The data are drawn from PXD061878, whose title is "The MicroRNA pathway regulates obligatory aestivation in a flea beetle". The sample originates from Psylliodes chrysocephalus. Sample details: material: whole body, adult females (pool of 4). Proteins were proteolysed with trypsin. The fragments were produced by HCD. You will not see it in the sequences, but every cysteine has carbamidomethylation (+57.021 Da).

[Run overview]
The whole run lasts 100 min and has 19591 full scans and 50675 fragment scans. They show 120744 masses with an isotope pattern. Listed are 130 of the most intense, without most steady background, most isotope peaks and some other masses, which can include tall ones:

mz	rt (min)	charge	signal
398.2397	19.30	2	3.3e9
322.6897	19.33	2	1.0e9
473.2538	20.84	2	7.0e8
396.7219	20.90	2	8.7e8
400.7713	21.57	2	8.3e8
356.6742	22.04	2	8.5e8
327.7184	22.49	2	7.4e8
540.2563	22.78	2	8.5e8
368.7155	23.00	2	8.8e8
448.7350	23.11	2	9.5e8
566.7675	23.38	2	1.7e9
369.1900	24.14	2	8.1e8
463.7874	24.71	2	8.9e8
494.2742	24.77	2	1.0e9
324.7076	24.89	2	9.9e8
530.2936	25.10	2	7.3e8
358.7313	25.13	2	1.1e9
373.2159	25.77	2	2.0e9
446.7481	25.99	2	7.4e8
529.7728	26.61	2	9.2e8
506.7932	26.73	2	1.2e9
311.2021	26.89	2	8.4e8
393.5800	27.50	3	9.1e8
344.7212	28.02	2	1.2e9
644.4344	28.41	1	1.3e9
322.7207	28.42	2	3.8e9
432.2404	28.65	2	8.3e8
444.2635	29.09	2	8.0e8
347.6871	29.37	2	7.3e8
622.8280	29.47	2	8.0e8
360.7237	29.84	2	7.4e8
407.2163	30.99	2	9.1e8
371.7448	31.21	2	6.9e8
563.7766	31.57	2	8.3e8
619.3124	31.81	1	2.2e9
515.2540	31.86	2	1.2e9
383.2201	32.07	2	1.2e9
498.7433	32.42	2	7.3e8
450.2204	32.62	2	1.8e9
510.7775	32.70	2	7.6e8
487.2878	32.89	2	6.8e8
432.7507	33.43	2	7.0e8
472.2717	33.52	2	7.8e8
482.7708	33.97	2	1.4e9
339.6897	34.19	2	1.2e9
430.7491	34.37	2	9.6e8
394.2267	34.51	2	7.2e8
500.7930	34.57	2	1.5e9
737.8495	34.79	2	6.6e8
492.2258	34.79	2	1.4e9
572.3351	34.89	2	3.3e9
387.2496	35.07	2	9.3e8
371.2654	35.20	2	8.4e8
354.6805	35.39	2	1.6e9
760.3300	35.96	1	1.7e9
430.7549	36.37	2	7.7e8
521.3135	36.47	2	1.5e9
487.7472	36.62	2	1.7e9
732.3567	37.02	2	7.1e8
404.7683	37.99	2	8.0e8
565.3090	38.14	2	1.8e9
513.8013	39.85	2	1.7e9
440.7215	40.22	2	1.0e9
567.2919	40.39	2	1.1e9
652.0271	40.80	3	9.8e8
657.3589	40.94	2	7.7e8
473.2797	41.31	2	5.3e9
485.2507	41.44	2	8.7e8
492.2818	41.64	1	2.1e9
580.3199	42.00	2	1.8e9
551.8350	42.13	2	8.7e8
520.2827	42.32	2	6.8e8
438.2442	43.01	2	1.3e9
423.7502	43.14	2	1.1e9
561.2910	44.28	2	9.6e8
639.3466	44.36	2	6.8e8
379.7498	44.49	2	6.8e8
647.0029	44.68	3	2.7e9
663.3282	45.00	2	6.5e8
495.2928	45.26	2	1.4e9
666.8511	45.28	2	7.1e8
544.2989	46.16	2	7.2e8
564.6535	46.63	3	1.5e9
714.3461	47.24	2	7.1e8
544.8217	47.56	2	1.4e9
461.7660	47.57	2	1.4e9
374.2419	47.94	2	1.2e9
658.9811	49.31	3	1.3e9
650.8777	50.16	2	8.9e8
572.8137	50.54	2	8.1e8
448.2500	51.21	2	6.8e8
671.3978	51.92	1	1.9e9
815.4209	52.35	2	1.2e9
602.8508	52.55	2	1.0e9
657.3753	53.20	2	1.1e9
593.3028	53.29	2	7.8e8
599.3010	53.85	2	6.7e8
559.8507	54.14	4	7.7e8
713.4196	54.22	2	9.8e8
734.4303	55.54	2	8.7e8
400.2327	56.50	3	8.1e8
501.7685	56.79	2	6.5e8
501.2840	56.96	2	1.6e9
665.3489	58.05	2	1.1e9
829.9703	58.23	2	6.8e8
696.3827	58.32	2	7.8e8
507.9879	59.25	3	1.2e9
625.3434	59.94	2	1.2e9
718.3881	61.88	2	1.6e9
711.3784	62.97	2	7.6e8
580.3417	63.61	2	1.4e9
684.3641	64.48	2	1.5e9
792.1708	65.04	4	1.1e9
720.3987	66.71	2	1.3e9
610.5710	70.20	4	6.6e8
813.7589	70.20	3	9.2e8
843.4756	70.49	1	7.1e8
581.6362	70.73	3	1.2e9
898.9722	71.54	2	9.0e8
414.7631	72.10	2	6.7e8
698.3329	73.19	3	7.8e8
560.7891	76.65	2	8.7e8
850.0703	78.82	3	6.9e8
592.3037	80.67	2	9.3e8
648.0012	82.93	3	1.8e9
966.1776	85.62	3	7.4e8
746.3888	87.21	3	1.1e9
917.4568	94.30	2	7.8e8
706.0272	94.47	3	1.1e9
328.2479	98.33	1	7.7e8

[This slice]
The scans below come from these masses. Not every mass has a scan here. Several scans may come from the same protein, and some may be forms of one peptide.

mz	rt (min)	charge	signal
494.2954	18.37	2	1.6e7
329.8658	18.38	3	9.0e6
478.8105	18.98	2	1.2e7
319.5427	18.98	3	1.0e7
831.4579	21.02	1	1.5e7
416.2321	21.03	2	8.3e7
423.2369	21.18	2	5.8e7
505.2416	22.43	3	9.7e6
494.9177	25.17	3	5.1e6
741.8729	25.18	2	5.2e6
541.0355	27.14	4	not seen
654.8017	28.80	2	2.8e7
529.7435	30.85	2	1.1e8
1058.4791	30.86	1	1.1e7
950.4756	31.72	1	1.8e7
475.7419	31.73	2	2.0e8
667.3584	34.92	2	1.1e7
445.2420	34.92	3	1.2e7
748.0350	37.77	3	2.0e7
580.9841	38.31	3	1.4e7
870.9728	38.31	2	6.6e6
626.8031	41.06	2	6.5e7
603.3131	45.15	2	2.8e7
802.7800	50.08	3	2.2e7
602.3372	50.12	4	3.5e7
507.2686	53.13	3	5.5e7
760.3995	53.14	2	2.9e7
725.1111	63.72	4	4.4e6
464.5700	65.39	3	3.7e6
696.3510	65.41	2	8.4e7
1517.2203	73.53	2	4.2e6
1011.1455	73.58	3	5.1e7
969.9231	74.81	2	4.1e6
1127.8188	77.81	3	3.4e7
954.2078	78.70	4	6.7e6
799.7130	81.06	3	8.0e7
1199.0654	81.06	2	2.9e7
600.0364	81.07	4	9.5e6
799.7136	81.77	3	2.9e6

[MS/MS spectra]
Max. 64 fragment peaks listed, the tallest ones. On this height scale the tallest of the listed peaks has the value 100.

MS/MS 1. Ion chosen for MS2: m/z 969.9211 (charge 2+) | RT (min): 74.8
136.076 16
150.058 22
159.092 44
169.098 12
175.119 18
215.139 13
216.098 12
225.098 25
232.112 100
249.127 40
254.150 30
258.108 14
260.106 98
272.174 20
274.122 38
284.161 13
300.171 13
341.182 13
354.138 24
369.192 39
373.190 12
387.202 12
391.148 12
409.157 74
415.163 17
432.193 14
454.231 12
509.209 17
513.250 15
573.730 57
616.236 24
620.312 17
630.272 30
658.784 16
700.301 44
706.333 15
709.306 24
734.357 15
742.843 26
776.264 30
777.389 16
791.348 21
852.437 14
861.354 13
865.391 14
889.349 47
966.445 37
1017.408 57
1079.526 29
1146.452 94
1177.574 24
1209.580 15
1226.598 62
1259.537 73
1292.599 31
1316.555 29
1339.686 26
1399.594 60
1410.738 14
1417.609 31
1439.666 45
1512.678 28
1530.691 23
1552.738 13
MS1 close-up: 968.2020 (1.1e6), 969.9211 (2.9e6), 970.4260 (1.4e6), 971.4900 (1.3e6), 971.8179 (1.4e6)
Annotation: 150.058: y1 | 249.127: y2 | 409.157: y3 | 225.098: b2 | 354.138: b3 | 616.236: b5 | 776.264: b6 | 889.349: b7 | 1017.408: b8 | 509.209: b8 2+ | 1146.452: b9 | 573.730: b9 2+ | 1259.537: b10 | 630.272: b10 2+ | 1316.555: b11 | 658.784: b11 2+ | 1417.609: b12 | 709.306: b12 2+ | 1530.691: b13 | 391.148: y3-H2O | 1399.594: b12-H2O | 700.301: b12-H2O 2+ | 1512.678: b13-H2O | 861.354: a7 | 215.139: int(TI) | 232.112: int(CV-CO) | 258.108: int(QE) | 260.106: int(CV) | 274.122: int(CL) | 373.190: int(ICV) | 432.193: int(GTIC)
Possible identities:
  SHEFDCLQELGTICVM (confidence 99%)

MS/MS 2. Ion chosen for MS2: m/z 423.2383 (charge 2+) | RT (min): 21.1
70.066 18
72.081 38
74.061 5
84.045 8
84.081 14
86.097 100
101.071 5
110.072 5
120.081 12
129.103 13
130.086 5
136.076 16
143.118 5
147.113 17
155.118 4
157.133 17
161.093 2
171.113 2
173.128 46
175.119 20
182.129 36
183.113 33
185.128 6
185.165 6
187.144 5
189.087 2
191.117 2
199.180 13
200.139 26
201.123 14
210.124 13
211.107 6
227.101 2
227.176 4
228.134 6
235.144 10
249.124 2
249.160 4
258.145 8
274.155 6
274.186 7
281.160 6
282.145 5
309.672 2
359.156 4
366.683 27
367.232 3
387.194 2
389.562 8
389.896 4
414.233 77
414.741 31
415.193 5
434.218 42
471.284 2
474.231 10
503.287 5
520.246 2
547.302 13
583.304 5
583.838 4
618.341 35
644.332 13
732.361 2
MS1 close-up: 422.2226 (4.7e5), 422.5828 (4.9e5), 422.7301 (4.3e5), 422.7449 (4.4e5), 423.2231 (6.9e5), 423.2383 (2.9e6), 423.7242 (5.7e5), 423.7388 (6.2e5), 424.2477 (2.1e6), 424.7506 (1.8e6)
Annotation: 175.119: y1 | 274.186: y2 | 434.218: y3 | 547.302: y4 | 274.155: y4 2+ | 618.341: y5 | 309.672: y5 2+ | 228.134: b2 | 210.124: b2-H2O | 211.107: b2-NH3 | 281.160: b3-H2O | 282.145: b3-NH3 | 101.071: a1 | 200.139: a2 | 414.233: parent-H2O 2+ | 143.118: int(VA-CO) | 157.133: int(AI-CO) | 171.113: int(VA) | 185.128: int(AI) | 72.081: immonium V | 84.045: immonium Q-NH3 | 86.097: immonium L/I
Possible identities:
  QVAICVR (confidence 95%)

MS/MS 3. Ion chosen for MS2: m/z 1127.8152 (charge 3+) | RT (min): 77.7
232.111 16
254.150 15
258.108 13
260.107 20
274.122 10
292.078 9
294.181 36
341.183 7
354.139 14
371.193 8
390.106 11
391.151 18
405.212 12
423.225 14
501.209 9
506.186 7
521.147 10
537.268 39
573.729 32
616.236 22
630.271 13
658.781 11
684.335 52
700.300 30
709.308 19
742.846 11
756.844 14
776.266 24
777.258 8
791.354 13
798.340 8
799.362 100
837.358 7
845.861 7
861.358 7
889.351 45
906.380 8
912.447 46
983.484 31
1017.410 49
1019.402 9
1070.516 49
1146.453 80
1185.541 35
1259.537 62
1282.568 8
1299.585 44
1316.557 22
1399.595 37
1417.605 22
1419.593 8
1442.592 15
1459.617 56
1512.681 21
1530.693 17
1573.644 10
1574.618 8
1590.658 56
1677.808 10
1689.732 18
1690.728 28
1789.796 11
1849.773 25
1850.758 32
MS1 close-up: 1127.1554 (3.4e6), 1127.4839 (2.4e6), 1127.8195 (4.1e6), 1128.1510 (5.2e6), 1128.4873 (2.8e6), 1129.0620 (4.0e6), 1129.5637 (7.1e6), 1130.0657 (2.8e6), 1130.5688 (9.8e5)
Annotation: 294.181: y2 | 423.225: y3 | 537.268: y4 | 684.335: y5 | 799.362: y6 | 912.447: y7 | 983.484: y8 | 1070.516: y9 | 1185.541: y10 | 1299.585: y11 | 1459.617: y12 | 1590.658: y13 | 1689.732: y14 | 354.139: b3 | 501.209: b4 | 616.236: b5 | 776.266: b6 | 889.351: b7 | 1017.410: b8 | 1146.453: b9 | 573.729: b9 2+ | 1259.537: b10 | 630.271: b10 2+ | 1316.557: b11 | 658.781: b11 2+ | 1417.605: b12 | 709.308: b12 2+ | 1530.693: b13 | 1690.728: b14 | 845.861: b14 2+ | 1789.796: b15 | 405.212: y3-H2O | 1282.568: y11-NH3 | 1442.592: y12-NH3 | 1573.644: y13-NH3 | 1399.595: b12-H2O | 700.300: b12-H2O 2+ | 1512.681: b13-H2O | 756.844: b13-H2O 2+ | 837.358: b14-NH3 2+ | 861.358: a7 | 232.111: int(CV-CO) | 258.108: int(QE) | 260.107: int(CV) | 274.122: int(CL) | 292.078: int(MC) | 371.193: int(LQE) | 390.106: int(CND) | 506.186: int(DFNE) | 521.147: int(MCND)
Possible identities:
  SHEFDCLQELGTICVMCNDSAIDFNEFK picked at isotope +2 (confidence 99%)

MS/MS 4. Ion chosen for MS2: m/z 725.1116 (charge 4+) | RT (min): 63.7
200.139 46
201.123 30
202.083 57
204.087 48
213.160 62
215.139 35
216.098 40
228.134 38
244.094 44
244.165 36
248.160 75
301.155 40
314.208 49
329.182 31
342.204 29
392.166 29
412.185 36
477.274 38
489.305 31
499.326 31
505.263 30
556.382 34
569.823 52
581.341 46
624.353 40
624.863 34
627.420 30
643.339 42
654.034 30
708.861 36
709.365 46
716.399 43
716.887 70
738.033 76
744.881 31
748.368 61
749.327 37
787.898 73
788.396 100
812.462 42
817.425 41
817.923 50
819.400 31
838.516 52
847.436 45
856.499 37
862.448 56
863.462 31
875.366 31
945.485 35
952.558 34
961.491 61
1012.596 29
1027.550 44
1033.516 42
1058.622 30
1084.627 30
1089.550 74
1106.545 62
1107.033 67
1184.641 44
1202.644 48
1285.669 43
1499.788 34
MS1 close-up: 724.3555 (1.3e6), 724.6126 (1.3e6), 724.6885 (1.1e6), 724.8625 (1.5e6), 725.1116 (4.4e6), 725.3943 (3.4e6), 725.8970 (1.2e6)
Annotation: 556.382: y5 | 627.420: y6 | 314.208: y6 2+ | 856.499: y8 | 1012.596: y10 | 1184.641: y12 | 1285.669: y13 | 643.339: y13 2+ | 708.861: y14 2+ | 787.898: y16 2+ | 213.160: b2 | 342.204: b3 | 505.263: b4 | 477.274: a4 | 709.365: y14 2+ M+1 | 788.396: y16 2+ M+1
Possible identities:
  IVEYLQSMN(+0.98)EISAMTGDGVNDAPALKK picked at isotope +2 (confidence 45%)
  IVEYLQSMNEISAMTGDGVNDAPALKK picked at isotope +3 (confidence 25%)
  IVEYLQ(+0.98)SMNEISAMTGDGVNDAPALKK picked at isotope +2 (confidence 15%)

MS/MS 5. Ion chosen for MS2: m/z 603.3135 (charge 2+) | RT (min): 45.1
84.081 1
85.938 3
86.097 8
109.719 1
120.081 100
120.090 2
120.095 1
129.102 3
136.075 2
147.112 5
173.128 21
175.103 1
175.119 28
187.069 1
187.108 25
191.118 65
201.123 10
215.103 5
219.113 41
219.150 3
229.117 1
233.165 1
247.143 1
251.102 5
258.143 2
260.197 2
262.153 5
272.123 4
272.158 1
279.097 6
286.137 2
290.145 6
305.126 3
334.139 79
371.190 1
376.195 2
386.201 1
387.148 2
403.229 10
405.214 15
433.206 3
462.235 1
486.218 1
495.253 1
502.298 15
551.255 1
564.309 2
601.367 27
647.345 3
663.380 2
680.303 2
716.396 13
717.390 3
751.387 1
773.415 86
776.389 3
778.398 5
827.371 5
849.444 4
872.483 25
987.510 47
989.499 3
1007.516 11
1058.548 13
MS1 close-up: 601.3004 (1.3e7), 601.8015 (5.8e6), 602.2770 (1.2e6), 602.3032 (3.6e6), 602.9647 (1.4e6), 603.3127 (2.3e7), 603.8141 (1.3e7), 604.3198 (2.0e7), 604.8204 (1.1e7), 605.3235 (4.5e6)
Annotation: 175.119: y1 | 290.145: y2 | 403.229: y3 | 502.298: y4 | 601.367: y5 | 716.396: y6 | 773.415: y7 | 872.483: y8 | 987.510: y9 | 1058.548: y10 | 219.113: b2 | 334.139: b3 | 433.206: b4 | 386.201: y3-NH3 | 191.118: a2 | 405.214: a4 | 187.069: int(AD) | 187.108: int(DV-CO) | 201.123: int(ID-CO) | 215.103: int(DV) | 229.117: int(ID) | 272.123: int(DVG) | 286.137: int(ADV) | 371.190: int(VGDV) | 387.148: int(DVGD) | 86.097: immonium L/I | 120.081: immonium F
Possible identities:
  FADVGDVVIDR (confidence 99%)

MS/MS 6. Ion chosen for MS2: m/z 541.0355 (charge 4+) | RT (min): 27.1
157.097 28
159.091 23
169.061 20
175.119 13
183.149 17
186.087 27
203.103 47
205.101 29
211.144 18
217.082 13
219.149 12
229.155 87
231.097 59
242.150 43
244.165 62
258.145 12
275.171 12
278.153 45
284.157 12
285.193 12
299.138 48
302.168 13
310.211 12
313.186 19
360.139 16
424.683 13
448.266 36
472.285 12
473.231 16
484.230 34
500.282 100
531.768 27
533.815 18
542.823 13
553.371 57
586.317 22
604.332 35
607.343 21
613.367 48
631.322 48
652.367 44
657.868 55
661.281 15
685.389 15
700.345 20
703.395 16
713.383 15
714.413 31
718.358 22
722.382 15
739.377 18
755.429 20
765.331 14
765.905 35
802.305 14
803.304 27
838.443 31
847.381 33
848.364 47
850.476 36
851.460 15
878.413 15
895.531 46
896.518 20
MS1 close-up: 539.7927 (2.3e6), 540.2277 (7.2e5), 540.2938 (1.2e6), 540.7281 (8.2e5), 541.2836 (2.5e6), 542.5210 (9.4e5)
Annotation: 275.171: y2 | 613.367: y5 | 714.413: y6 | 542.823: y9 2+ | 607.343: y10 2+ | 657.868: y11 2+ | 722.382: y12 2+ | 765.905: y13 2+ | 500.282: b4 | 631.322: b5 | 718.358: b6 | 258.145: y2-NH3 | 533.815: y9-H2O 2+ | 713.383: y12-H2O 2+ | 700.345: b6-H2O | 472.285: a4 | 360.139: int(ETE)
Possible identities:
  IRTEMSETEEIKTPLQQK (confidence 99%)

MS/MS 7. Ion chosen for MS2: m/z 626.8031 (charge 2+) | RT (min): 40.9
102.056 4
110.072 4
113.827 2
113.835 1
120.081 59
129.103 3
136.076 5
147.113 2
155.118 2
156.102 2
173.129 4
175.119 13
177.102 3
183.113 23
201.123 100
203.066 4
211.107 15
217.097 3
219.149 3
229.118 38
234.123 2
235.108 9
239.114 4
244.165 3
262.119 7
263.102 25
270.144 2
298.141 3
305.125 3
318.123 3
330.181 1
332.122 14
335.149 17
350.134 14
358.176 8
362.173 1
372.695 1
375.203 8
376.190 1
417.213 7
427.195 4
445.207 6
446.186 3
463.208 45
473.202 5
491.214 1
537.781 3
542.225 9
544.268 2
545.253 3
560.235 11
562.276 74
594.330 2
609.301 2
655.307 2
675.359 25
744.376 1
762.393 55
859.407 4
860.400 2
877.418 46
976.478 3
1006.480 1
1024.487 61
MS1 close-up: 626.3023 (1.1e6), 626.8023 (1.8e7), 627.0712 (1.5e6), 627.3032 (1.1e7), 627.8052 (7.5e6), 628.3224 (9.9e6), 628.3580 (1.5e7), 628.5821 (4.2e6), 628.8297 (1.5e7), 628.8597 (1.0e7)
Annotation: 175.119: y1 | 335.149: y2 | 463.208: y3 | 562.276: y4 | 675.359: y5 | 762.393: y6 | 877.418: y7 | 1024.487: y8 | 229.118: b2 | 376.190: b3 | 491.214: b4 | 318.123: y2-NH3 | 446.186: y3-NH3 | 544.268: y4-H2O | 545.253: y4-NH3 | 744.376: y6-H2O | 372.695: y6-H2O 2+ | 859.407: y7-H2O | 860.400: y7-NH3 | 1006.480: y8-H2O | 211.107: b2-H2O | 358.176: b3-H2O | 473.202: b4-H2O | 560.235: b5-H2O | 102.056: a1 | 201.123: a2 | 203.066: int(DS) | 235.108: int(FD-CO) | 263.102: int(FD) | 332.122: int(FDS-H2O) | 350.134: int(FDS) | 362.173: int(VFD) | 120.081: immonium F
Possible identities:
  EVFDSIVQCR (confidence 99%)

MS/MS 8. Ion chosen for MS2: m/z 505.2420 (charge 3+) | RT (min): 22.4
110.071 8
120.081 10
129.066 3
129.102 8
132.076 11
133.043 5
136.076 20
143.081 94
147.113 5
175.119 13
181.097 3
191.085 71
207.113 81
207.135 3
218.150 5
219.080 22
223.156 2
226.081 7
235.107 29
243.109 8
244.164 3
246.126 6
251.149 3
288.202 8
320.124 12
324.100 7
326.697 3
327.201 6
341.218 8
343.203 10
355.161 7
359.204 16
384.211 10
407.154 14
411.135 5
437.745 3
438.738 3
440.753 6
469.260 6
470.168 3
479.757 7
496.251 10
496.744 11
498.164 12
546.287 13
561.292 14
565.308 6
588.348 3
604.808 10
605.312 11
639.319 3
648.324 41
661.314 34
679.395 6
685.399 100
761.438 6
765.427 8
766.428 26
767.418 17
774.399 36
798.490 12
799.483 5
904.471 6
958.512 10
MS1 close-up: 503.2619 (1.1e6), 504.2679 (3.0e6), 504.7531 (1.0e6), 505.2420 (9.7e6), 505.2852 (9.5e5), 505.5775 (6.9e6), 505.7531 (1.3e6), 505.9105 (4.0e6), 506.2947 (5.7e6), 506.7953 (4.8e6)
Annotation: 175.119: y1 | 359.204: y3 | 588.348: y5 | 685.399: y6 | 343.203: y6 2+ | 798.490: y7 | 958.512: y8 | 479.757: y8 2+ | 561.292: y9 2+ | 604.808: y10 2+ | 648.324: y11 2+ | 219.080: b2 | 639.319: y11-H2O 2+ | 191.085: a2 | 327.201: int(PTK) | 411.135: int(SYC) | 498.164: int(SSYC) | 133.043: immonium C(cam) | 136.076: immonium Y | 605.312: y10 2+ M+1
Possible identities:
  SMSSYCIPTKPSR (confidence 99%)

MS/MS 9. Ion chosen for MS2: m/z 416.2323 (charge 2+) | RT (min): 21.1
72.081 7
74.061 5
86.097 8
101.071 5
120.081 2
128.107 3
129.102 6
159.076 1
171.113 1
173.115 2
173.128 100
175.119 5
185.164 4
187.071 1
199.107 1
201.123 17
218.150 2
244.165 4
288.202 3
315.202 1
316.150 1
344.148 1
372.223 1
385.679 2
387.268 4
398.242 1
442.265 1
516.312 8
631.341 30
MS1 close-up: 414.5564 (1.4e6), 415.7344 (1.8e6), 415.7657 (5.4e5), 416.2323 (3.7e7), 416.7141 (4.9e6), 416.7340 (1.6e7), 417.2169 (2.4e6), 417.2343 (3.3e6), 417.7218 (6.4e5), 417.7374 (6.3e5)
Annotation: 175.119: y1 | 288.202: y2 | 387.268: y3 | 516.312: y4 | 631.341: y5 | 201.123: b2 | 316.150: b3 | 74.061: a1 | 173.128: a2 | 344.148: int(VDE) | 72.081: immonium V | 86.097: immonium L/I
Possible identities:
  TVDEVLR (confidence 99%)

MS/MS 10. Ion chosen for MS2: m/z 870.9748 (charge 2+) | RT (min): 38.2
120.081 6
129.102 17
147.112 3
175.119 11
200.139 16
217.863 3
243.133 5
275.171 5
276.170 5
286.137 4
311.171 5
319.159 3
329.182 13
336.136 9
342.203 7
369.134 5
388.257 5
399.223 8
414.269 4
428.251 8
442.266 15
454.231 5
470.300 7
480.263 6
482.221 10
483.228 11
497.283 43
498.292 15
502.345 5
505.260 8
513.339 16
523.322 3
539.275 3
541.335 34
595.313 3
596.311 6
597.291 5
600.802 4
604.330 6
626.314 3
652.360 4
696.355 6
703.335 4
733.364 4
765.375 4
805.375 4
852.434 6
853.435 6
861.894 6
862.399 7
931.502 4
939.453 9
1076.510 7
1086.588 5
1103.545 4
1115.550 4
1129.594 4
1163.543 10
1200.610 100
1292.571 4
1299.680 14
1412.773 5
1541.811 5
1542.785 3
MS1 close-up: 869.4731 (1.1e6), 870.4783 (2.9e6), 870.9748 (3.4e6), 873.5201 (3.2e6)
Annotation: 147.112: y1 | 319.159: y3 | 505.260: y5 | 604.330: y6 | 733.364: y7 | 931.502: y9 | 1103.545: y11 | 1200.610: y12 | 600.802: y12 2+ | 1299.680: y13 | 1412.773: y14 | 1541.811: y15 | 200.139: b2 | 329.182: b3 | 442.266: b4 | 541.335: b5 | 129.102: y1-H2O | 311.171: b3-H2O | 523.322: b5-H2O | 414.269: a4 | 513.339: a5 | 243.133: int(EI) | 342.203: int(EIV) | 470.300: int(KEIV) | 597.291: int(PGDVVE)
Possible identities:
  AKEIVPGDVVEVSVGDK (confidence 99%)

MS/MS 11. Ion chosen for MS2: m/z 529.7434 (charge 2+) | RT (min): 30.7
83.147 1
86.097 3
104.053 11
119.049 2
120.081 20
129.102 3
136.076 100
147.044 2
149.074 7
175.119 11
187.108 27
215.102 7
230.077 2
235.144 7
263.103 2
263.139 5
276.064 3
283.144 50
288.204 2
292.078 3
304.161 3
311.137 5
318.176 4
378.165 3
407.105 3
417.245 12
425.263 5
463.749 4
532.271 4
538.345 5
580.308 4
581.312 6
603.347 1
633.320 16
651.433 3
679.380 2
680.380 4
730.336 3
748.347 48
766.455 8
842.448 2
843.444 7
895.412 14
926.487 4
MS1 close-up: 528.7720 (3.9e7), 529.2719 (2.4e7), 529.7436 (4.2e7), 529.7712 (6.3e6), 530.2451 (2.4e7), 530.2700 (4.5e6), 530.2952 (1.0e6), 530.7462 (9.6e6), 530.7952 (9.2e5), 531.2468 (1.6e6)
Annotation: 175.119: y1 | 304.161: y2 | 417.245: y3 | 532.271: y4 | 633.320: y5 | 748.347: y6 | 895.412: y7 | 311.137: b2 | 730.336: y6-H2O | 283.144: a2 | 263.103: int(FD) | 86.097: immonium L/I | 120.081: immonium F | 136.076: immonium Y
Possible identities:
  YFDTDLER (confidence 99%)
Looks chimeric with: DVYVYVGNK (2+), giving 215.102: b2 | 318.176: y3 | 378.165: b3 | 580.308: y5 | 679.380: y6

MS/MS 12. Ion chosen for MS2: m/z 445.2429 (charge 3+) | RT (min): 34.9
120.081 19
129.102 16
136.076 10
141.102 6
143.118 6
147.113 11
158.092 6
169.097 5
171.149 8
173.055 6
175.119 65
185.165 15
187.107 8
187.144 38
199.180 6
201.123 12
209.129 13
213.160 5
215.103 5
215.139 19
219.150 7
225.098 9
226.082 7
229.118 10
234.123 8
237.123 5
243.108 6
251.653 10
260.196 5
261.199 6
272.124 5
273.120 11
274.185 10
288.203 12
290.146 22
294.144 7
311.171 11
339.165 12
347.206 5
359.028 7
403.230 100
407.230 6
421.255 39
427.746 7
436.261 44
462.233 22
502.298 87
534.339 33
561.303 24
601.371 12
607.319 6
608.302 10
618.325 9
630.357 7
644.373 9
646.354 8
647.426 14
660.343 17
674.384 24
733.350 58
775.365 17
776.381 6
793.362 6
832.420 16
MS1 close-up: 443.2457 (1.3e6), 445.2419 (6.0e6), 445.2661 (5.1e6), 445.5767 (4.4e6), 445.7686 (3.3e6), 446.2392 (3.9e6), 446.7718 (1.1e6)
Against scan 5, the neutral mass is about 128.09 Da heavier. The peaks in common include that scan's y1, y2, y3, y4 and y5. Shifted by that mass: scan 5's b2 to 347.206 (b3 here), b3 to 462.233 (b4 here), b4 to 561.303 (b5 here).
Annotation: 175.119: y1 | 290.146: y2 | 403.230: y3 | 502.298: y4 | 251.653: y4 2+ | 601.371: y5 | 347.206: b3 | 462.233: b4 | 561.303: b5 | 618.325: b6 | 733.350: b7 | 832.420: b8 | 158.092: y1-NH3 | 273.120: y2-NH3 | 173.055: int(GD) | 185.165: int(VI-CO) | 187.107: int(DV-CO) | 201.123: int(ID-CO) | 213.160: int(VI) | 215.103: int(DV) | 229.118: int(ID) | 272.124: int(DVG) | 120.081: immonium F
Possible identities:
  KFADVGDVVIDR (confidence 99%)

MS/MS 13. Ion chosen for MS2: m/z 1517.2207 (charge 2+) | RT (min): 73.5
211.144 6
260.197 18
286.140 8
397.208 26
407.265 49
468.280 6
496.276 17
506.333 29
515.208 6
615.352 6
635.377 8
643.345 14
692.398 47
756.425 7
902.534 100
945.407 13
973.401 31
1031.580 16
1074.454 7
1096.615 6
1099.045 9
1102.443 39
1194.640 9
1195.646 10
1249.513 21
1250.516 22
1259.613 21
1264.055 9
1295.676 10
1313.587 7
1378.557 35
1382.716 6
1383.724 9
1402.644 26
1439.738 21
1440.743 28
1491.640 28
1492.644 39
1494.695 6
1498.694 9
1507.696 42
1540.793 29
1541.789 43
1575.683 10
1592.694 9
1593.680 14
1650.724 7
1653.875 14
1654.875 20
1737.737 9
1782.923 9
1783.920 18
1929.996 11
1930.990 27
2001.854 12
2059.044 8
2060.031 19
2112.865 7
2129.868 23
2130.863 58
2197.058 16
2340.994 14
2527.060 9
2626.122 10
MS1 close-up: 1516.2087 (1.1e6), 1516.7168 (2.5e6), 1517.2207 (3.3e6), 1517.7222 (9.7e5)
Annotation: 260.197: y2 | 407.265: y3 | 506.333: y4 | 635.377: y5 | 692.398: y6 | 902.534: y8 | 1031.580: y9 | 1194.640: y10 | 1382.716: y12 | 1439.738: y13 | 1540.793: y14 | 1653.875: y15 | 1782.923: y16 | 1929.996: y17 | 2059.044: y18 | 286.140: b3 | 515.208: b5 | 973.401: b9 | 1102.443: b10 | 1249.513: b11 | 1378.557: b12 | 1491.640: b13 | 1592.694: b14 | 2112.865: b19-NH3 | 945.407: a9 | 1074.454: a10 | 1507.696: parent-NH3 2+ | 211.144: int(PI) | 397.208: int(EPIG) | 496.276: int(PIGEV) | 643.345: int(PIGEVF) | 1195.646: y10 M+1 | 1250.516: b11 M+1 | 1383.724: y12 M+1 | 1440.743: y13 M+1 | 1492.644: b13 M+1 | 1541.789: y14 M+1 | 1654.875: y15 M+1 | 1783.920: y16 M+1 | 1930.990: y17 M+1 | 2060.031: y18 M+1
Possible identities:
  VEGNDSSFHEFEITGSTYEPIGEVFLK picked at isotope +2 (confidence 99%)

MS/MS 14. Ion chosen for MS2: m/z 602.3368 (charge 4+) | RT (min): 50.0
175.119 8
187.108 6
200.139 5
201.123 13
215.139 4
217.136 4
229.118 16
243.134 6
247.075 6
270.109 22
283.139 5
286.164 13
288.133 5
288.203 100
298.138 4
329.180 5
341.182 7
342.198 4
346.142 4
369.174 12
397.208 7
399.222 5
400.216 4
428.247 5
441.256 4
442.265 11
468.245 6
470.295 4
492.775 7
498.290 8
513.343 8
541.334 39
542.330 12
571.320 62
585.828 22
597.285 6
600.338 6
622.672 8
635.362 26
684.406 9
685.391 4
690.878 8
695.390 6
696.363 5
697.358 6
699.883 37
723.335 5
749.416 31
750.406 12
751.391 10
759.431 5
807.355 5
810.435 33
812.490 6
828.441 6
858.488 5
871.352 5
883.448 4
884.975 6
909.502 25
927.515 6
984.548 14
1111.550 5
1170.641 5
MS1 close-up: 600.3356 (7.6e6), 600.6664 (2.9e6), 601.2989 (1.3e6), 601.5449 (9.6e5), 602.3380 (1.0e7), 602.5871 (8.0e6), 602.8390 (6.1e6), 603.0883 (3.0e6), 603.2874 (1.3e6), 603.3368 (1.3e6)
Compared with scan 10, the neutral mass is about 665.38 Da heavier. Shared peaks include scan 10's b2, b3, b4 and b5. Shifted by that mass: scan 10's y3 to 984.548 (y9 here), y5 to 1170.641 (y11 here).
Annotation: 175.119: y1 | 288.203: y2 | 571.320: y5 | 286.164: y5 2+ | 684.406: y6 | 984.548: y9 | 492.775: y9 2+ | 1170.641: y11 | 585.828: y11 2+ | 635.362: y12 2+ | 699.883: y13 2+ | 749.416: y14 2+ | 884.975: y17 2+ | 622.672: y18 3+ | 200.139: b2 | 329.180: b3 | 442.265: b4 | 541.334: b5 | 810.435: b8 | 909.502: b9 | 690.878: y13-H2O 2+ | 397.208: b8-NH3 2+ | 513.343: a5 | 187.108: int(VS) | 201.123: int(VE-CO) | 215.139: int(EI-CO) | 229.118: int(VE) | 243.134: int(EI) | 270.109: int(PGD) | 369.174: int(VPGD) | 400.216: int(VGDK) | 468.245: int(PGDVV) | 470.295: int(KEIV) | 597.285: int(PGDVVE)
Possible identities:
  AKEIVPGDVVEVSVGDKIPADIR (confidence 99%)

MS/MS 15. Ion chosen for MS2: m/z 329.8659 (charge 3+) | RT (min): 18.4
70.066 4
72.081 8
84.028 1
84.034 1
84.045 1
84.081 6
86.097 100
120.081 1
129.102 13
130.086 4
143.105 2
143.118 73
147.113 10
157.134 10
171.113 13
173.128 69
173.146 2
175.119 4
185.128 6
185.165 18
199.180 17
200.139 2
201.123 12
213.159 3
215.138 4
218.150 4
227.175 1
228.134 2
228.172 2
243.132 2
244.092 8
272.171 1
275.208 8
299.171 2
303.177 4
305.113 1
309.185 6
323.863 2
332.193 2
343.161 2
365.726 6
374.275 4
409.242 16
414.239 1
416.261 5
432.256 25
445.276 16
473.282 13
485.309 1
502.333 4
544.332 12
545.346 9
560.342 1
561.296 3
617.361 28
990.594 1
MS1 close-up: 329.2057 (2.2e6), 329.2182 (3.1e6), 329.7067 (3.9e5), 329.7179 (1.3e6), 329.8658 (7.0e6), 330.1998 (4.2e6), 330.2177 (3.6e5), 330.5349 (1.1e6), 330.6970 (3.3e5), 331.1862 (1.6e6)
Annotation: 147.113: y1 | 275.208: y2 | 374.275: y3 | 502.333: y4 | 617.361: y5 | 309.185: y5 2+ | 365.726: y6 2+ | 409.242: y7 2+ | 171.113: b2 | 129.102: y1-H2O | 130.086: y1-NH3 | 485.309: y4-NH3 | 143.118: a2 | 323.863: parent-H2O 3+ | 173.128: int(LS-CO) | 200.139: int(QV-CO) | 201.123: int(LS) | 228.134: int(QV) | 228.172: int(VK) | 244.092: int(DQ) | 343.161: int(DQV) | 72.081: immonium V | 84.045: immonium Q-NH3 | 84.081: immonium K-NH3 | 86.097: immonium L/I
Possible identities:
  GLSIDQVKK (confidence 99%)

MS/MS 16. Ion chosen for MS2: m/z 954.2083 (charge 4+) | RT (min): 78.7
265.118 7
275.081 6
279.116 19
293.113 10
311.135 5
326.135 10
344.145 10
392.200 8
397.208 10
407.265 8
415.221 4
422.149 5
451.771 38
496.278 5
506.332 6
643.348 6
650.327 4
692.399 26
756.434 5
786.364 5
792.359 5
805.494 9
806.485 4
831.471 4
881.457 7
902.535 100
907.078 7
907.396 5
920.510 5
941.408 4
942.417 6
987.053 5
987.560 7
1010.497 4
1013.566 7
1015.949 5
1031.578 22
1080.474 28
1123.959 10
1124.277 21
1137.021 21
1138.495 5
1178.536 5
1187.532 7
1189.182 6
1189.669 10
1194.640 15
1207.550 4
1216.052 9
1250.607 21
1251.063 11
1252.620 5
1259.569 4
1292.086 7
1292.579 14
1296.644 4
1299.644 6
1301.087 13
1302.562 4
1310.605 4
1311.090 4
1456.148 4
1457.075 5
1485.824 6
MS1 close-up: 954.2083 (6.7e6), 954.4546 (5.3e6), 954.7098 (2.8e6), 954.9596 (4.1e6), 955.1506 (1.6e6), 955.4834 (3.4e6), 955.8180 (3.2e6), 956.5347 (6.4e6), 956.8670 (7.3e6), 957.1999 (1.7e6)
Annotation: 407.265: y3 | 506.332: y4 | 692.399: y6 | 805.494: y7 | 902.535: y8 | 451.771: y8 2+ | 1031.578: y9 | 1194.640: y10 | 279.116: b2 | 392.200: b3 | 881.457: b7 | 1010.497: b8 | 942.417: b16 2+ | 1015.949: b17 2+ | 1080.474: b18 2+ | 1137.021: b19 2+ | 1187.532: b20 2+ | 1216.052: b21 2+ | 1259.569: b22 2+ | 1456.148: b25 2+ | 1013.566: y9-H2O | 1250.607: y22-NH3 2+ | 1178.536: b20-H2O 2+ | 1207.550: b21-NH3 2+ | 1251.063: b22-NH3 2+ | 1301.087: b23-H2O 2+ | 265.118: int(TY) | 293.113: int(YE) | 397.208: int(EPIG) | 496.278: int(PIGEV) | 643.348: int(PIGEVF)
Possible identities:
  MFIFDKVEGNDSSFHEFEITGSTYEPIGEVFLK picked at isotope +1 (confidence 99%)

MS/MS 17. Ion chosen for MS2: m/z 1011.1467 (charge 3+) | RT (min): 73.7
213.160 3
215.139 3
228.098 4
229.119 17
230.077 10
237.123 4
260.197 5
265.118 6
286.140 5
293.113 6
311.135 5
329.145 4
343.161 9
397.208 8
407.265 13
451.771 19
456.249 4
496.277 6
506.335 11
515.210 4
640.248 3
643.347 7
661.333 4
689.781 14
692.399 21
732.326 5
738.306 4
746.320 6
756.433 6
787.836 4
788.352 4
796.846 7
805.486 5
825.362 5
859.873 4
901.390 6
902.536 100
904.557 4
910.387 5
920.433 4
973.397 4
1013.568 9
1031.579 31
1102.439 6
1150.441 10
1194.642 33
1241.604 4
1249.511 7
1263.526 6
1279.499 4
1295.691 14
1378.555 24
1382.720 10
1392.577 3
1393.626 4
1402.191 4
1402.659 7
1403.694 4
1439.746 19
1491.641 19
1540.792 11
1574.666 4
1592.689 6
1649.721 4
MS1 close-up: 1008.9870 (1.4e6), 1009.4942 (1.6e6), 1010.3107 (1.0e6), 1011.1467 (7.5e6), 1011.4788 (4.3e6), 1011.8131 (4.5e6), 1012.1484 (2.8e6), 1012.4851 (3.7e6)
Annotation: 260.197: y2 | 407.265: y3 | 506.335: y4 | 692.399: y6 | 805.486: y7 | 902.536: y8 | 451.771: y8 2+ | 1031.579: y9 | 1194.642: y10 | 1295.691: y11 | 1382.720: y12 | 1439.746: y13 | 1540.792: y14 | 229.119: b2 | 286.140: b3 | 515.210: b5 | 973.397: b9 | 1102.439: b10 | 1249.511: b11 | 1378.555: b12 | 689.781: b12 2+ | 1491.641: b13 | 746.320: b13 2+ | 1592.689: b14 | 796.846: b14 2+ | 1649.721: b15 | 825.362: b15 2+ | 1013.568: y9-H2O | 1574.666: b14-H2O | 787.836: b14-H2O 2+ | 859.873: b16-H2O 2+ | 910.387: b17-H2O 2+ | 215.139: int(IT) | 230.077: int(ND) | 237.123: int(TY-CO) | 265.118: int(TY) | 293.113: int(YE) | 397.208: int(EPIG) | 496.277: int(PIGEV) | 643.347: int(PIGEVF)
Possible identities:
  VEGNDSSFHEFEITGSTYEPIGEVFLK (confidence 99%)

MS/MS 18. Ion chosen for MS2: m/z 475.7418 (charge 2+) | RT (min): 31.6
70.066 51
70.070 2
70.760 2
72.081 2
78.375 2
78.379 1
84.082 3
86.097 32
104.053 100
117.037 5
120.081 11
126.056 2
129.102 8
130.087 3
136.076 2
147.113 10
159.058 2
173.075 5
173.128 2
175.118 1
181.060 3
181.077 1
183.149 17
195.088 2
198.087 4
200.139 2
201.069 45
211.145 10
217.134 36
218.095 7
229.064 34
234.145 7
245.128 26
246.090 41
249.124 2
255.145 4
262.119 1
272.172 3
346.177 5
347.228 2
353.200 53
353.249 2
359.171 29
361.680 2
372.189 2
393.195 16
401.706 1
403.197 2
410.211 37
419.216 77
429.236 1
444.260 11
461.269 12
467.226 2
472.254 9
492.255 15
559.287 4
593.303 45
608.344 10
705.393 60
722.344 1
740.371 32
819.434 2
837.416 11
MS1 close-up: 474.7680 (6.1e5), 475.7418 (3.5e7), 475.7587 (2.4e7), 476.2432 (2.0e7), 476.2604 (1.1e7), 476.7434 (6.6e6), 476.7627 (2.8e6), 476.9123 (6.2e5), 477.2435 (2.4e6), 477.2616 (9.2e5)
Annotation: 147.113: y1 | 234.145: y2 | 347.228: y3 | 461.269: y4 | 608.344: y5 | 705.393: y6 | 353.200: y6 2+ | 819.434: y7 | 246.090: b2 | 129.102: y1-H2O | 130.087: y1-NH3 | 401.706: y7-NH3 2+ | 229.064: b2-NH3 | 218.095: a2 | 467.226: parent-NH3 2+ | 217.134: int(PF-CO) | 245.128: int(PF) | 262.119: int(FN) | 359.171: int(NPF) | 472.254: int(PFNI) | 559.287: int(PFNIS) | 70.066: immonium P | 84.082: immonium K-NH3 | 86.097: immonium L/I | 104.053: immonium M | 120.081: immonium F
Possible identities:
  MNPFNISK (confidence 99%)

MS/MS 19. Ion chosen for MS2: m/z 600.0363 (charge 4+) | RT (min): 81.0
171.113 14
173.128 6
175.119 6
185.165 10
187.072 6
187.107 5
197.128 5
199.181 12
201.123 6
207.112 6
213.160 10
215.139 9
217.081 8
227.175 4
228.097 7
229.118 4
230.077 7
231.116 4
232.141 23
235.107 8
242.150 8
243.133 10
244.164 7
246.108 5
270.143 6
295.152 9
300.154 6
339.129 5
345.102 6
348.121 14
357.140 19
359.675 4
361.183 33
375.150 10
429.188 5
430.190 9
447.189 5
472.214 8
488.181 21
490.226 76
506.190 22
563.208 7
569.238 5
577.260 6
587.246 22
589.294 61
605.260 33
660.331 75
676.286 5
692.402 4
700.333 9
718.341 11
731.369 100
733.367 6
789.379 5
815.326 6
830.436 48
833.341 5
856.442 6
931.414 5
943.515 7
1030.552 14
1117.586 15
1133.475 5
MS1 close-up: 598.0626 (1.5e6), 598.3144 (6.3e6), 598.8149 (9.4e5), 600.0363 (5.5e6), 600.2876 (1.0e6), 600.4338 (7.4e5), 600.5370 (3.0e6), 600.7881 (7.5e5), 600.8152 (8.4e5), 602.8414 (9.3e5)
Annotation: 175.119: y1 | 232.141: y2 | 361.183: y3 | 490.226: y4 | 589.294: y5 | 295.152: y5 2+ | 660.331: y6 | 731.369: y7 | 830.436: y8 | 943.515: y9 | 1030.552: y10 | 1117.586: y11 | 246.108: b3 | 375.150: b4 | 506.190: b5 | 605.260: b6 | 718.341: b7 | 789.379: b8 | 1133.475: b11 | 472.214: y4-H2O | 228.097: b3-H2O | 357.140: b4-H2O | 488.181: b5-H2O | 587.246: b6-H2O | 700.333: b7-H2O | 577.260: a6 | 171.113: int(VA) | 173.128: int(SI-CO) | 185.165: int(VL-CO) | 187.072: int(AD) | 201.123: int(SI) | 207.112: int(FS-CO) | 213.160: int(VL) | 217.081: int(SE) | 229.118: int(VE) | 230.077: int(DN) | 231.116: int(MV) | 235.107: int(FS) | 242.150: int(VAA) | 300.154: int(LAD) | 345.102: int(DDN) | 348.121: int(SEM) | 447.189: int(SEMV)
Possible identities:
  SASEMVLADDNFSSIVAAVEEGR (confidence 99%)

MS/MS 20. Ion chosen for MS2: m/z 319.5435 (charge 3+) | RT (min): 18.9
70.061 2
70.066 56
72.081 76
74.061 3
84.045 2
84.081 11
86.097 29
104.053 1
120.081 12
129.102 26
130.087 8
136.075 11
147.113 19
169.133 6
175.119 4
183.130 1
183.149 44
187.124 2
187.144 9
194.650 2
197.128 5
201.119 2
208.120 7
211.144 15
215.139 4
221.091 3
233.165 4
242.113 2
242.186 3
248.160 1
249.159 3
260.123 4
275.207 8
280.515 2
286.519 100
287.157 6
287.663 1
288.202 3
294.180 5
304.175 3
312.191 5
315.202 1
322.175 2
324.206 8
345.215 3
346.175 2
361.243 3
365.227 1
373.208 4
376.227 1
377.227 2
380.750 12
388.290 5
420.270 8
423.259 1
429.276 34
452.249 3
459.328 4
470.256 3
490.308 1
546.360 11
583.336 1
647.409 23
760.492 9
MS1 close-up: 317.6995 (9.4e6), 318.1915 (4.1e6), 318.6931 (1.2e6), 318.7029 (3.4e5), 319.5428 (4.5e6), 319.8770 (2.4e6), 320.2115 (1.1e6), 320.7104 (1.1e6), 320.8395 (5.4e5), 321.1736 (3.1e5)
Annotation: 147.113: y1 | 74.061: y1 2+ | 275.207: y2 | 388.290: y3 | 194.650: y3 2+ | 459.328: y4 | 546.360: y5 | 647.409: y6 | 324.206: y6 2+ | 760.492: y7 | 380.750: y7 2+ | 429.276: y8 2+ | 286.519: y8 3+ | 197.128: b2 | 129.102: y1-H2O | 130.087: y1-NH3 | 315.202: y6-H2O 2+ | 420.270: y8-H2O 2+ | 169.133: a2 | 183.149: int(PL-CO) | 187.144: int(LT-CO) | 211.144: int(PL) | 215.139: int(LT) | 242.113: int(TSA-H2O) | 242.186: int(LK) | 260.123: int(TSA) | 294.180: int(PLT-H2O) | 312.191: int(PLT) | 373.208: int(LTSA) | 70.066: immonium P | 72.081: immonium V | 84.081: immonium K-NH3 | 86.097: immonium L/I
Possible identities:
  VPLTSALKK (confidence 99%)

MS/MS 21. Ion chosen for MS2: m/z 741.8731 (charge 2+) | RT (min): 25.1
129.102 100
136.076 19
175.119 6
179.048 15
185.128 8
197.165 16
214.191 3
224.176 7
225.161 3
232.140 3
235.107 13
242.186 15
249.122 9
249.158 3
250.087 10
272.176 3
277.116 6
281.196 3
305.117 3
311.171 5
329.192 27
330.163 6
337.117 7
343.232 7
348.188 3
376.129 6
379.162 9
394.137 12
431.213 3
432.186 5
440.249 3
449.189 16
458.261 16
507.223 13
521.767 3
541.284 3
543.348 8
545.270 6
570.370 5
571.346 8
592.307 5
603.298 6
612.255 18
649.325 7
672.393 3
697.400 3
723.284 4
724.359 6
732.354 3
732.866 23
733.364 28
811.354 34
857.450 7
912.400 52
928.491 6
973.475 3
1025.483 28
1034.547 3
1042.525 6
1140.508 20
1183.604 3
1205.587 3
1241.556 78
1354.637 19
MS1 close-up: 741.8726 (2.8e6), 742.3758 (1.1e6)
Annotation: 175.119: y1 | 232.140: y2 | 449.189: y4 | 612.255: y5 | 811.354: y7 | 912.400: y8 | 1025.483: y9 | 1140.508: y10 | 1241.556: y11 | 1354.637: y12 | 242.186: b2 | 343.232: b3 | 458.261: b4 | 571.346: b5 | 672.393: b6 | 1034.547: b9 | 723.284: y6-NH3 | 224.176: b2-H2O | 225.161: b2-NH3 | 440.249: b4-H2O | 214.191: a2 | 543.348: a5 | 732.866: parent-H2O 2+ | 733.364: parent-NH3 2+ | 431.213: int(TDLT) | 136.076: immonium Y
Possible identities:
  KITDLTAQYGCGR (confidence 99%)

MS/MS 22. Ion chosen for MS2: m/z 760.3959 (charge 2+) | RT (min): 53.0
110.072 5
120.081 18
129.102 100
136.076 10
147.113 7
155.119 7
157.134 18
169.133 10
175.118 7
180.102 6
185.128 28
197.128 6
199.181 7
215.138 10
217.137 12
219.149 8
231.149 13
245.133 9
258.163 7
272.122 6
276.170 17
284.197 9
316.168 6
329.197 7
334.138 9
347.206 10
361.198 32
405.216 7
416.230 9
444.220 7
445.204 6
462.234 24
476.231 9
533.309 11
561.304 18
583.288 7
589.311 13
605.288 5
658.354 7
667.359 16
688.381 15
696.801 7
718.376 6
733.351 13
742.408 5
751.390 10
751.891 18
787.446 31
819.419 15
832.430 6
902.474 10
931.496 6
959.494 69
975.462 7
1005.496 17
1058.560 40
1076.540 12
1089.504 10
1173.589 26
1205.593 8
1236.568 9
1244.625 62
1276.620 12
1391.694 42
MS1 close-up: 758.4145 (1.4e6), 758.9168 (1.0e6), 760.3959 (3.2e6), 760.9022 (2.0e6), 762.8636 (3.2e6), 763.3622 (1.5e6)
Relative to scan 12, this peptide measures about 186.07 Da heavier. The peaks in common include that scan's b3, b4, b5 and b7. Shifted by that mass: scan 12's y1 to 361.198 (y2 here), y3 to 589.311 (y4 here), y4 to 688.381 (y5 here), y5 to 787.446 (y6 here).
Annotation: 361.198: y2 | 589.311: y4 | 688.381: y5 | 787.446: y6 | 902.474: y7 | 959.494: y8 | 1058.560: y9 | 1173.589: y10 | 1244.625: y11 | 1391.694: y12 | 276.170: b2 | 347.206: b3 | 462.234: b4 | 561.304: b5 | 733.351: b7 | 931.496: b9 | 658.354: b12 2+ | 258.163: b2-H2O | 329.197: b3-H2O | 444.220: b4-H2O | 445.204: b4-NH3 | 533.309: a5 | 751.390: parent-H2O 2+ | 751.891: parent-NH3 2+ | 272.122: int(DVG) | 334.138: int(FAD) | 120.081: immonium F
Possible identities:
  KFADVGDVVIDRW (confidence 99%)

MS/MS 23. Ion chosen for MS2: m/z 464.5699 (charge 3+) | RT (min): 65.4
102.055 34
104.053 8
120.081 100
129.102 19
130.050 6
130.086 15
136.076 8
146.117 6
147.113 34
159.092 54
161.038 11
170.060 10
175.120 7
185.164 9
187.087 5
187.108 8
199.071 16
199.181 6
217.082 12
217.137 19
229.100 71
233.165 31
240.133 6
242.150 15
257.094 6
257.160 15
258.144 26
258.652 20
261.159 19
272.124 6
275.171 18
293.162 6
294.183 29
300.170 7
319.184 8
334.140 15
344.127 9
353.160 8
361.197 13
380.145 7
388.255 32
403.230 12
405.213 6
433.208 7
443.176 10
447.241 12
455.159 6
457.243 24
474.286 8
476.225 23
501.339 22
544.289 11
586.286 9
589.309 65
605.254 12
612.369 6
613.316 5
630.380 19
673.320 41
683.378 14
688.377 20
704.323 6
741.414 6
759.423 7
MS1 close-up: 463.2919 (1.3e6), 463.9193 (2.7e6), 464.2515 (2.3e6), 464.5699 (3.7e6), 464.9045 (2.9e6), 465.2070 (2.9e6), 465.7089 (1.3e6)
Relative to scan 22, the neutral mass is about 128.09 Da lighter. Recurring here: scan 22's y2, y4 and y5. Moved by the same mass: that scan's b4 to 334.140 (b3 here), b5 to 433.208 (b4 here), b7 to 605.254 (b6 here).
Annotation: 361.197: y2 | 476.225: y3 | 589.309: y4 | 688.377: y5 | 334.140: b3 | 433.208: b4 | 605.254: b6 | 704.323: b7 | 187.087: y1-H2O | 405.213: a4 | 272.124: int(DVG) | 120.081: immonium F | 159.092: immonium W
Possible identities:
  FADVGDVVIDRW (confidence 99%)

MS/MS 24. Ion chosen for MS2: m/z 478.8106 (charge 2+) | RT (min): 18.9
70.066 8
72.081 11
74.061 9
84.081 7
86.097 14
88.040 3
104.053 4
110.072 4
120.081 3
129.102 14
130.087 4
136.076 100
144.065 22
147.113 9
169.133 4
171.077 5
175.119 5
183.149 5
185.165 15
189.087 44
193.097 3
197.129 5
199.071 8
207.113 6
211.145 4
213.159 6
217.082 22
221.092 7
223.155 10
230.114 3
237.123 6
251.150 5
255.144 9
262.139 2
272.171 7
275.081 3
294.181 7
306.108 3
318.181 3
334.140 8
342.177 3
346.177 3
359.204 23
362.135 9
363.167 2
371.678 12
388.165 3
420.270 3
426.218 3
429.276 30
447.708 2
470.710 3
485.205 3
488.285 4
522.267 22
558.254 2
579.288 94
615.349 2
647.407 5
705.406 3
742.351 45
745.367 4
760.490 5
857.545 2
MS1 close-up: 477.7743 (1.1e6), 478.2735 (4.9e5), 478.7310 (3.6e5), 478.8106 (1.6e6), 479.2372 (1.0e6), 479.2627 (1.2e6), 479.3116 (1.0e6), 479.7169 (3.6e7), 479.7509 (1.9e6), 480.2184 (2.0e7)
The same neutral mass as scan 20, at another charge and at about the same time. Recurring here: that scan's b2, y1, y6, y7 and y8 2+.
Annotation: 147.113: y1 | 647.407: y6 | 760.490: y7 | 857.545: y8 | 429.276: y8 2+ | 197.129: b2 | 129.102: y1-H2O | 130.087: y1-NH3 | 420.270: y8-H2O 2+ | 169.133: a2 | 70.066: immonium P | 72.081: immonium V | 74.061: immonium T | 84.081: immonium K-NH3 | 86.097: immonium L/I
Possible identities:
  VPLTSALKK (confidence 90%)

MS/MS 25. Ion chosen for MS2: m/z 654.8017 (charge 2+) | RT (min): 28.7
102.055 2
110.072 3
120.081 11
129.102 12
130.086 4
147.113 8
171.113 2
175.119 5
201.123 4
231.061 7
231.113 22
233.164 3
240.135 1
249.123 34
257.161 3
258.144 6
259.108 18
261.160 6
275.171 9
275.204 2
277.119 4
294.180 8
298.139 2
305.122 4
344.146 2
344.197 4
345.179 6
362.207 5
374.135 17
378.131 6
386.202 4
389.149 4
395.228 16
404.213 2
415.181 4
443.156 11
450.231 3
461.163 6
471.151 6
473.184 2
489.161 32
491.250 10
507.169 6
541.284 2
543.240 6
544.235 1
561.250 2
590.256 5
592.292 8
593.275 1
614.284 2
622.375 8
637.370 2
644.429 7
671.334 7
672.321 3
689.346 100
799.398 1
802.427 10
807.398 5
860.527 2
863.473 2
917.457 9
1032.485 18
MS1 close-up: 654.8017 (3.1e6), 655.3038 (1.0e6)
Annotation: 147.113: y1 | 275.171: y2 | 404.213: y3 | 491.250: y4 | 592.292: y5 | 689.346: y6 | 345.179: y6 2+ | 802.427: y7 | 917.457: y8 | 1032.485: y9 | 277.119: b2 | 507.169: b4 | 129.102: y1-H2O | 130.086: y1-NH3 | 257.161: y2-H2O | 258.144: y2-NH3 | 386.202: y3-H2O | 671.334: y6-H2O | 672.321: y6-NH3 | 450.231: y8-H2O 2+ | 259.108: b2-H2O | 374.135: b3-H2O | 489.161: b4-H2O | 102.055: a1 | 249.123: a2 | 231.061: int(DD) | 344.146: int(DDL) | 378.131: int(FDD) | 415.181: int(PTSE) | 543.240: int(PTSEQ) | 120.081: immonium F
Possible identities:
  EFDDLPTSEQK (confidence 99%)

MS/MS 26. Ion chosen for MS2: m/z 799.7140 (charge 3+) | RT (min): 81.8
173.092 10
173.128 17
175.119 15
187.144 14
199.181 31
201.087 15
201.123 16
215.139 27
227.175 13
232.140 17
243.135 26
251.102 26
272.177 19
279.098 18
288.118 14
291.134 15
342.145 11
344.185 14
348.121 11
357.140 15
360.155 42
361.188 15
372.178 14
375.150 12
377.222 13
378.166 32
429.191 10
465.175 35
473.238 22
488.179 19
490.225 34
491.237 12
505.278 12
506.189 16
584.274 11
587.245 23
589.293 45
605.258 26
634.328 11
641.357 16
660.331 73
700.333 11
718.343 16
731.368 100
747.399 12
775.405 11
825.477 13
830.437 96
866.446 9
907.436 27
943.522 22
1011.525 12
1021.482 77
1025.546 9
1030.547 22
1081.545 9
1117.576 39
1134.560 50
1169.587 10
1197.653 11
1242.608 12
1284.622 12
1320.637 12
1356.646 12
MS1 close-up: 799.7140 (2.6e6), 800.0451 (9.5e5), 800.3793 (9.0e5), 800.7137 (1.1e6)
Same neutral mass as scan 19, in a different charge state. The peaks in common include scan 19's y4, y5, y6, y7, y8, y9, y10 and y11.
Annotation: 175.119: y1 | 232.140: y2 | 490.225: y4 | 589.293: y5 | 660.331: y6 | 731.368: y7 | 830.437: y8 | 943.522: y9 | 1030.547: y10 | 1117.576: y11 | 375.150: b4 | 506.189: b5 | 605.258: b6 | 718.343: b7 | 357.140: b4-H2O | 488.179: b5-H2O | 587.245: b6-H2O | 700.333: b7-H2O | 173.128: int(SI-CO) | 201.123: int(SI) | 288.118: int(ASE) | 348.121: int(SEM)
Possible identities:
  SASEMVLADDNFSSIVAAVEEGR (confidence 99%)

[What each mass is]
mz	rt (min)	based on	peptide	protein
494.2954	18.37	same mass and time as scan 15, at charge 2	GLSIDQVKK	Calcium-transporting ATPase (A0A9P0DBF1)
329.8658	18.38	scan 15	GLSIDQVKK	Calcium-transporting ATPase (A0A9P0DBF1)
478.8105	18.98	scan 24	VPLTSALKK	Calcium-transporting ATPase (A0A9P0DBF1)
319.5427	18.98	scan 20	VPLTSALKK	Calcium-transporting ATPase (A0A9P0DBF1)
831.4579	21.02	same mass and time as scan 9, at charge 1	TVDEVLR	Calcium-transporting ATPase (A0A9P0DBF1)
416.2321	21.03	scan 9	TVDEVLR	Calcium-transporting ATPase (A0A9P0DBF1)
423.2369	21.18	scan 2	QVAICVR	Calcium-transporting ATPase (A0A9P0DBF1)
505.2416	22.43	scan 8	SMSSYCIPTKPSR	Calcium-transporting ATPase (A0A9P0DBF1)
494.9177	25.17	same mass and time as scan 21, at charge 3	KITDLTAQYGCGR	Calcium-transporting ATPase (A0A9P0DBF1)
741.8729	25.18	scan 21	KITDLTAQYGCGR	Calcium-transporting ATPase (A0A9P0DBF1)
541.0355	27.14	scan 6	IRTEMSETEEIKTPLQQK	Calcium-transporting ATPase (A0A9P0DBF1)
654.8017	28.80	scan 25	EFDDLPTSEQK	Calcium-transporting ATPase (A0A9P0DBF1)
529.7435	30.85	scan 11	YFDTDLER	Calcium-transporting ATPase (A0A9P0DBF1)
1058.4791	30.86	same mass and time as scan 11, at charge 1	YFDTDLER	Calcium-transporting ATPase (A0A9P0DBF1)
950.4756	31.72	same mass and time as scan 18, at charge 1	MNPFNISK	Calcium-transporting ATPase (A0A9P0DBF1)
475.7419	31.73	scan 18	MNPFNISK	Calcium-transporting ATPase (A0A9P0DBF1)
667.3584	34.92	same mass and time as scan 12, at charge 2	KFADVGDVVIDR	Calcium-transporting ATPase (A0A9P0DBF1)
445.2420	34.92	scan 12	KFADVGDVVIDR	Calcium-transporting ATPase (A0A9P0DBF1)
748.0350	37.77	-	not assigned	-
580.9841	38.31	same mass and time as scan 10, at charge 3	AKEIVPGDVVEVSVGDK	Calcium-transporting ATPase (A0A9P0DBF1)
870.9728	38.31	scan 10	AKEIVPGDVVEVSVGDK	Calcium-transporting ATPase (A0A9P0DBF1)
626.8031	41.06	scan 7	EVFDSIVQCR	Calcium-transporting ATPase (A0A9P0DBF1)
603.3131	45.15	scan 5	FADVGDVVIDR	Calcium-transporting ATPase (A0A9P0DBF1)
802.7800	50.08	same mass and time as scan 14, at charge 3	AKEIVPGDVVEVSVGDKIPADIR	Calcium-transporting ATPase (A0A9P0DBF1)
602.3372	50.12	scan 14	AKEIVPGDVVEVSVGDKIPADIR	Calcium-transporting ATPase (A0A9P0DBF1)
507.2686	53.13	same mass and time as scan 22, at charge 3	KFADVGDVVIDRW	Calcium-transporting ATPase (A0A9P0DBF1)
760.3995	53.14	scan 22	KFADVGDVVIDRW	Calcium-transporting ATPase (A0A9P0DBF1)
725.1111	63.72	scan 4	IVEYLQSMN(+0.98)EISAMTGDGVNDAPALKK picked at isotope +2 (uncertain)	Calcium-transporting ATPase (A0A9P0DBF1)
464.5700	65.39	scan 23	FADVGDVVIDRW	Calcium-transporting ATPase (A0A9P0DBF1)
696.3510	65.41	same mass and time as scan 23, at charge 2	FADVGDVVIDRW	Calcium-transporting ATPase (A0A9P0DBF1)
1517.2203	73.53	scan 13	VEGNDSSFHEFEITGSTYEPIGEVFLK picked at isotope +2	Calcium-transporting ATPase (A0A9P0DBF1)
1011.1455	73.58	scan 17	VEGNDSSFHEFEITGSTYEPIGEVFLK	Calcium-transporting ATPase (A0A9P0DBF1)
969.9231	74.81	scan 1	SHEFDCLQELGTICVM	Calcium-transporting ATPase (A0A9P0DBF1)
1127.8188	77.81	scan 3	SHEFDCLQELGTICVMCNDSAIDFNEFK picked at isotope +2	Calcium-transporting ATPase (A0A9P0DBF1)
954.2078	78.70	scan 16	MFIFDKVEGNDSSFHEFEITGSTYEPIGEVFLK picked at isotope +1	Calcium-transporting ATPase (A0A9P0DBF1)
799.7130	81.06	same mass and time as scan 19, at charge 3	SASEMVLADDNFSSIVAAVEEGR	Calcium-transporting ATPase (A0A9P0DBF1)
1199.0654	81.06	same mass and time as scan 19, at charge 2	SASEMVLADDNFSSIVAAVEEGR	Calcium-transporting ATPase (A0A9P0DBF1)
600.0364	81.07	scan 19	SASEMVLADDNFSSIVAAVEEGR	Calcium-transporting ATPase (A0A9P0DBF1)
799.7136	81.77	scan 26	SASEMVLADDNFSSIVAAVEEGR	Calcium-transporting ATPase (A0A9P0DBF1)

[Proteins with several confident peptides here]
- Scans 1, 2, 3, 4, 5, 6, 7, 8, 9, 10, 11, 12, 13, 14, 15, 16, 17, 18, 19, 20, 21, 22, 23, 24, 25 and 26: 23 peptides of Calcium-transporting ATPase (PSYICH_LOCUS15424, A0A9P0DBF1). These scans cover residues 8-31, 142-164, 235-252, 366-398, 404-431, 452-459, 465-471, 492-504, 534-555, 605-614, 656-666, 686-712, 728-750 and 989-1001 of its 1001 residues.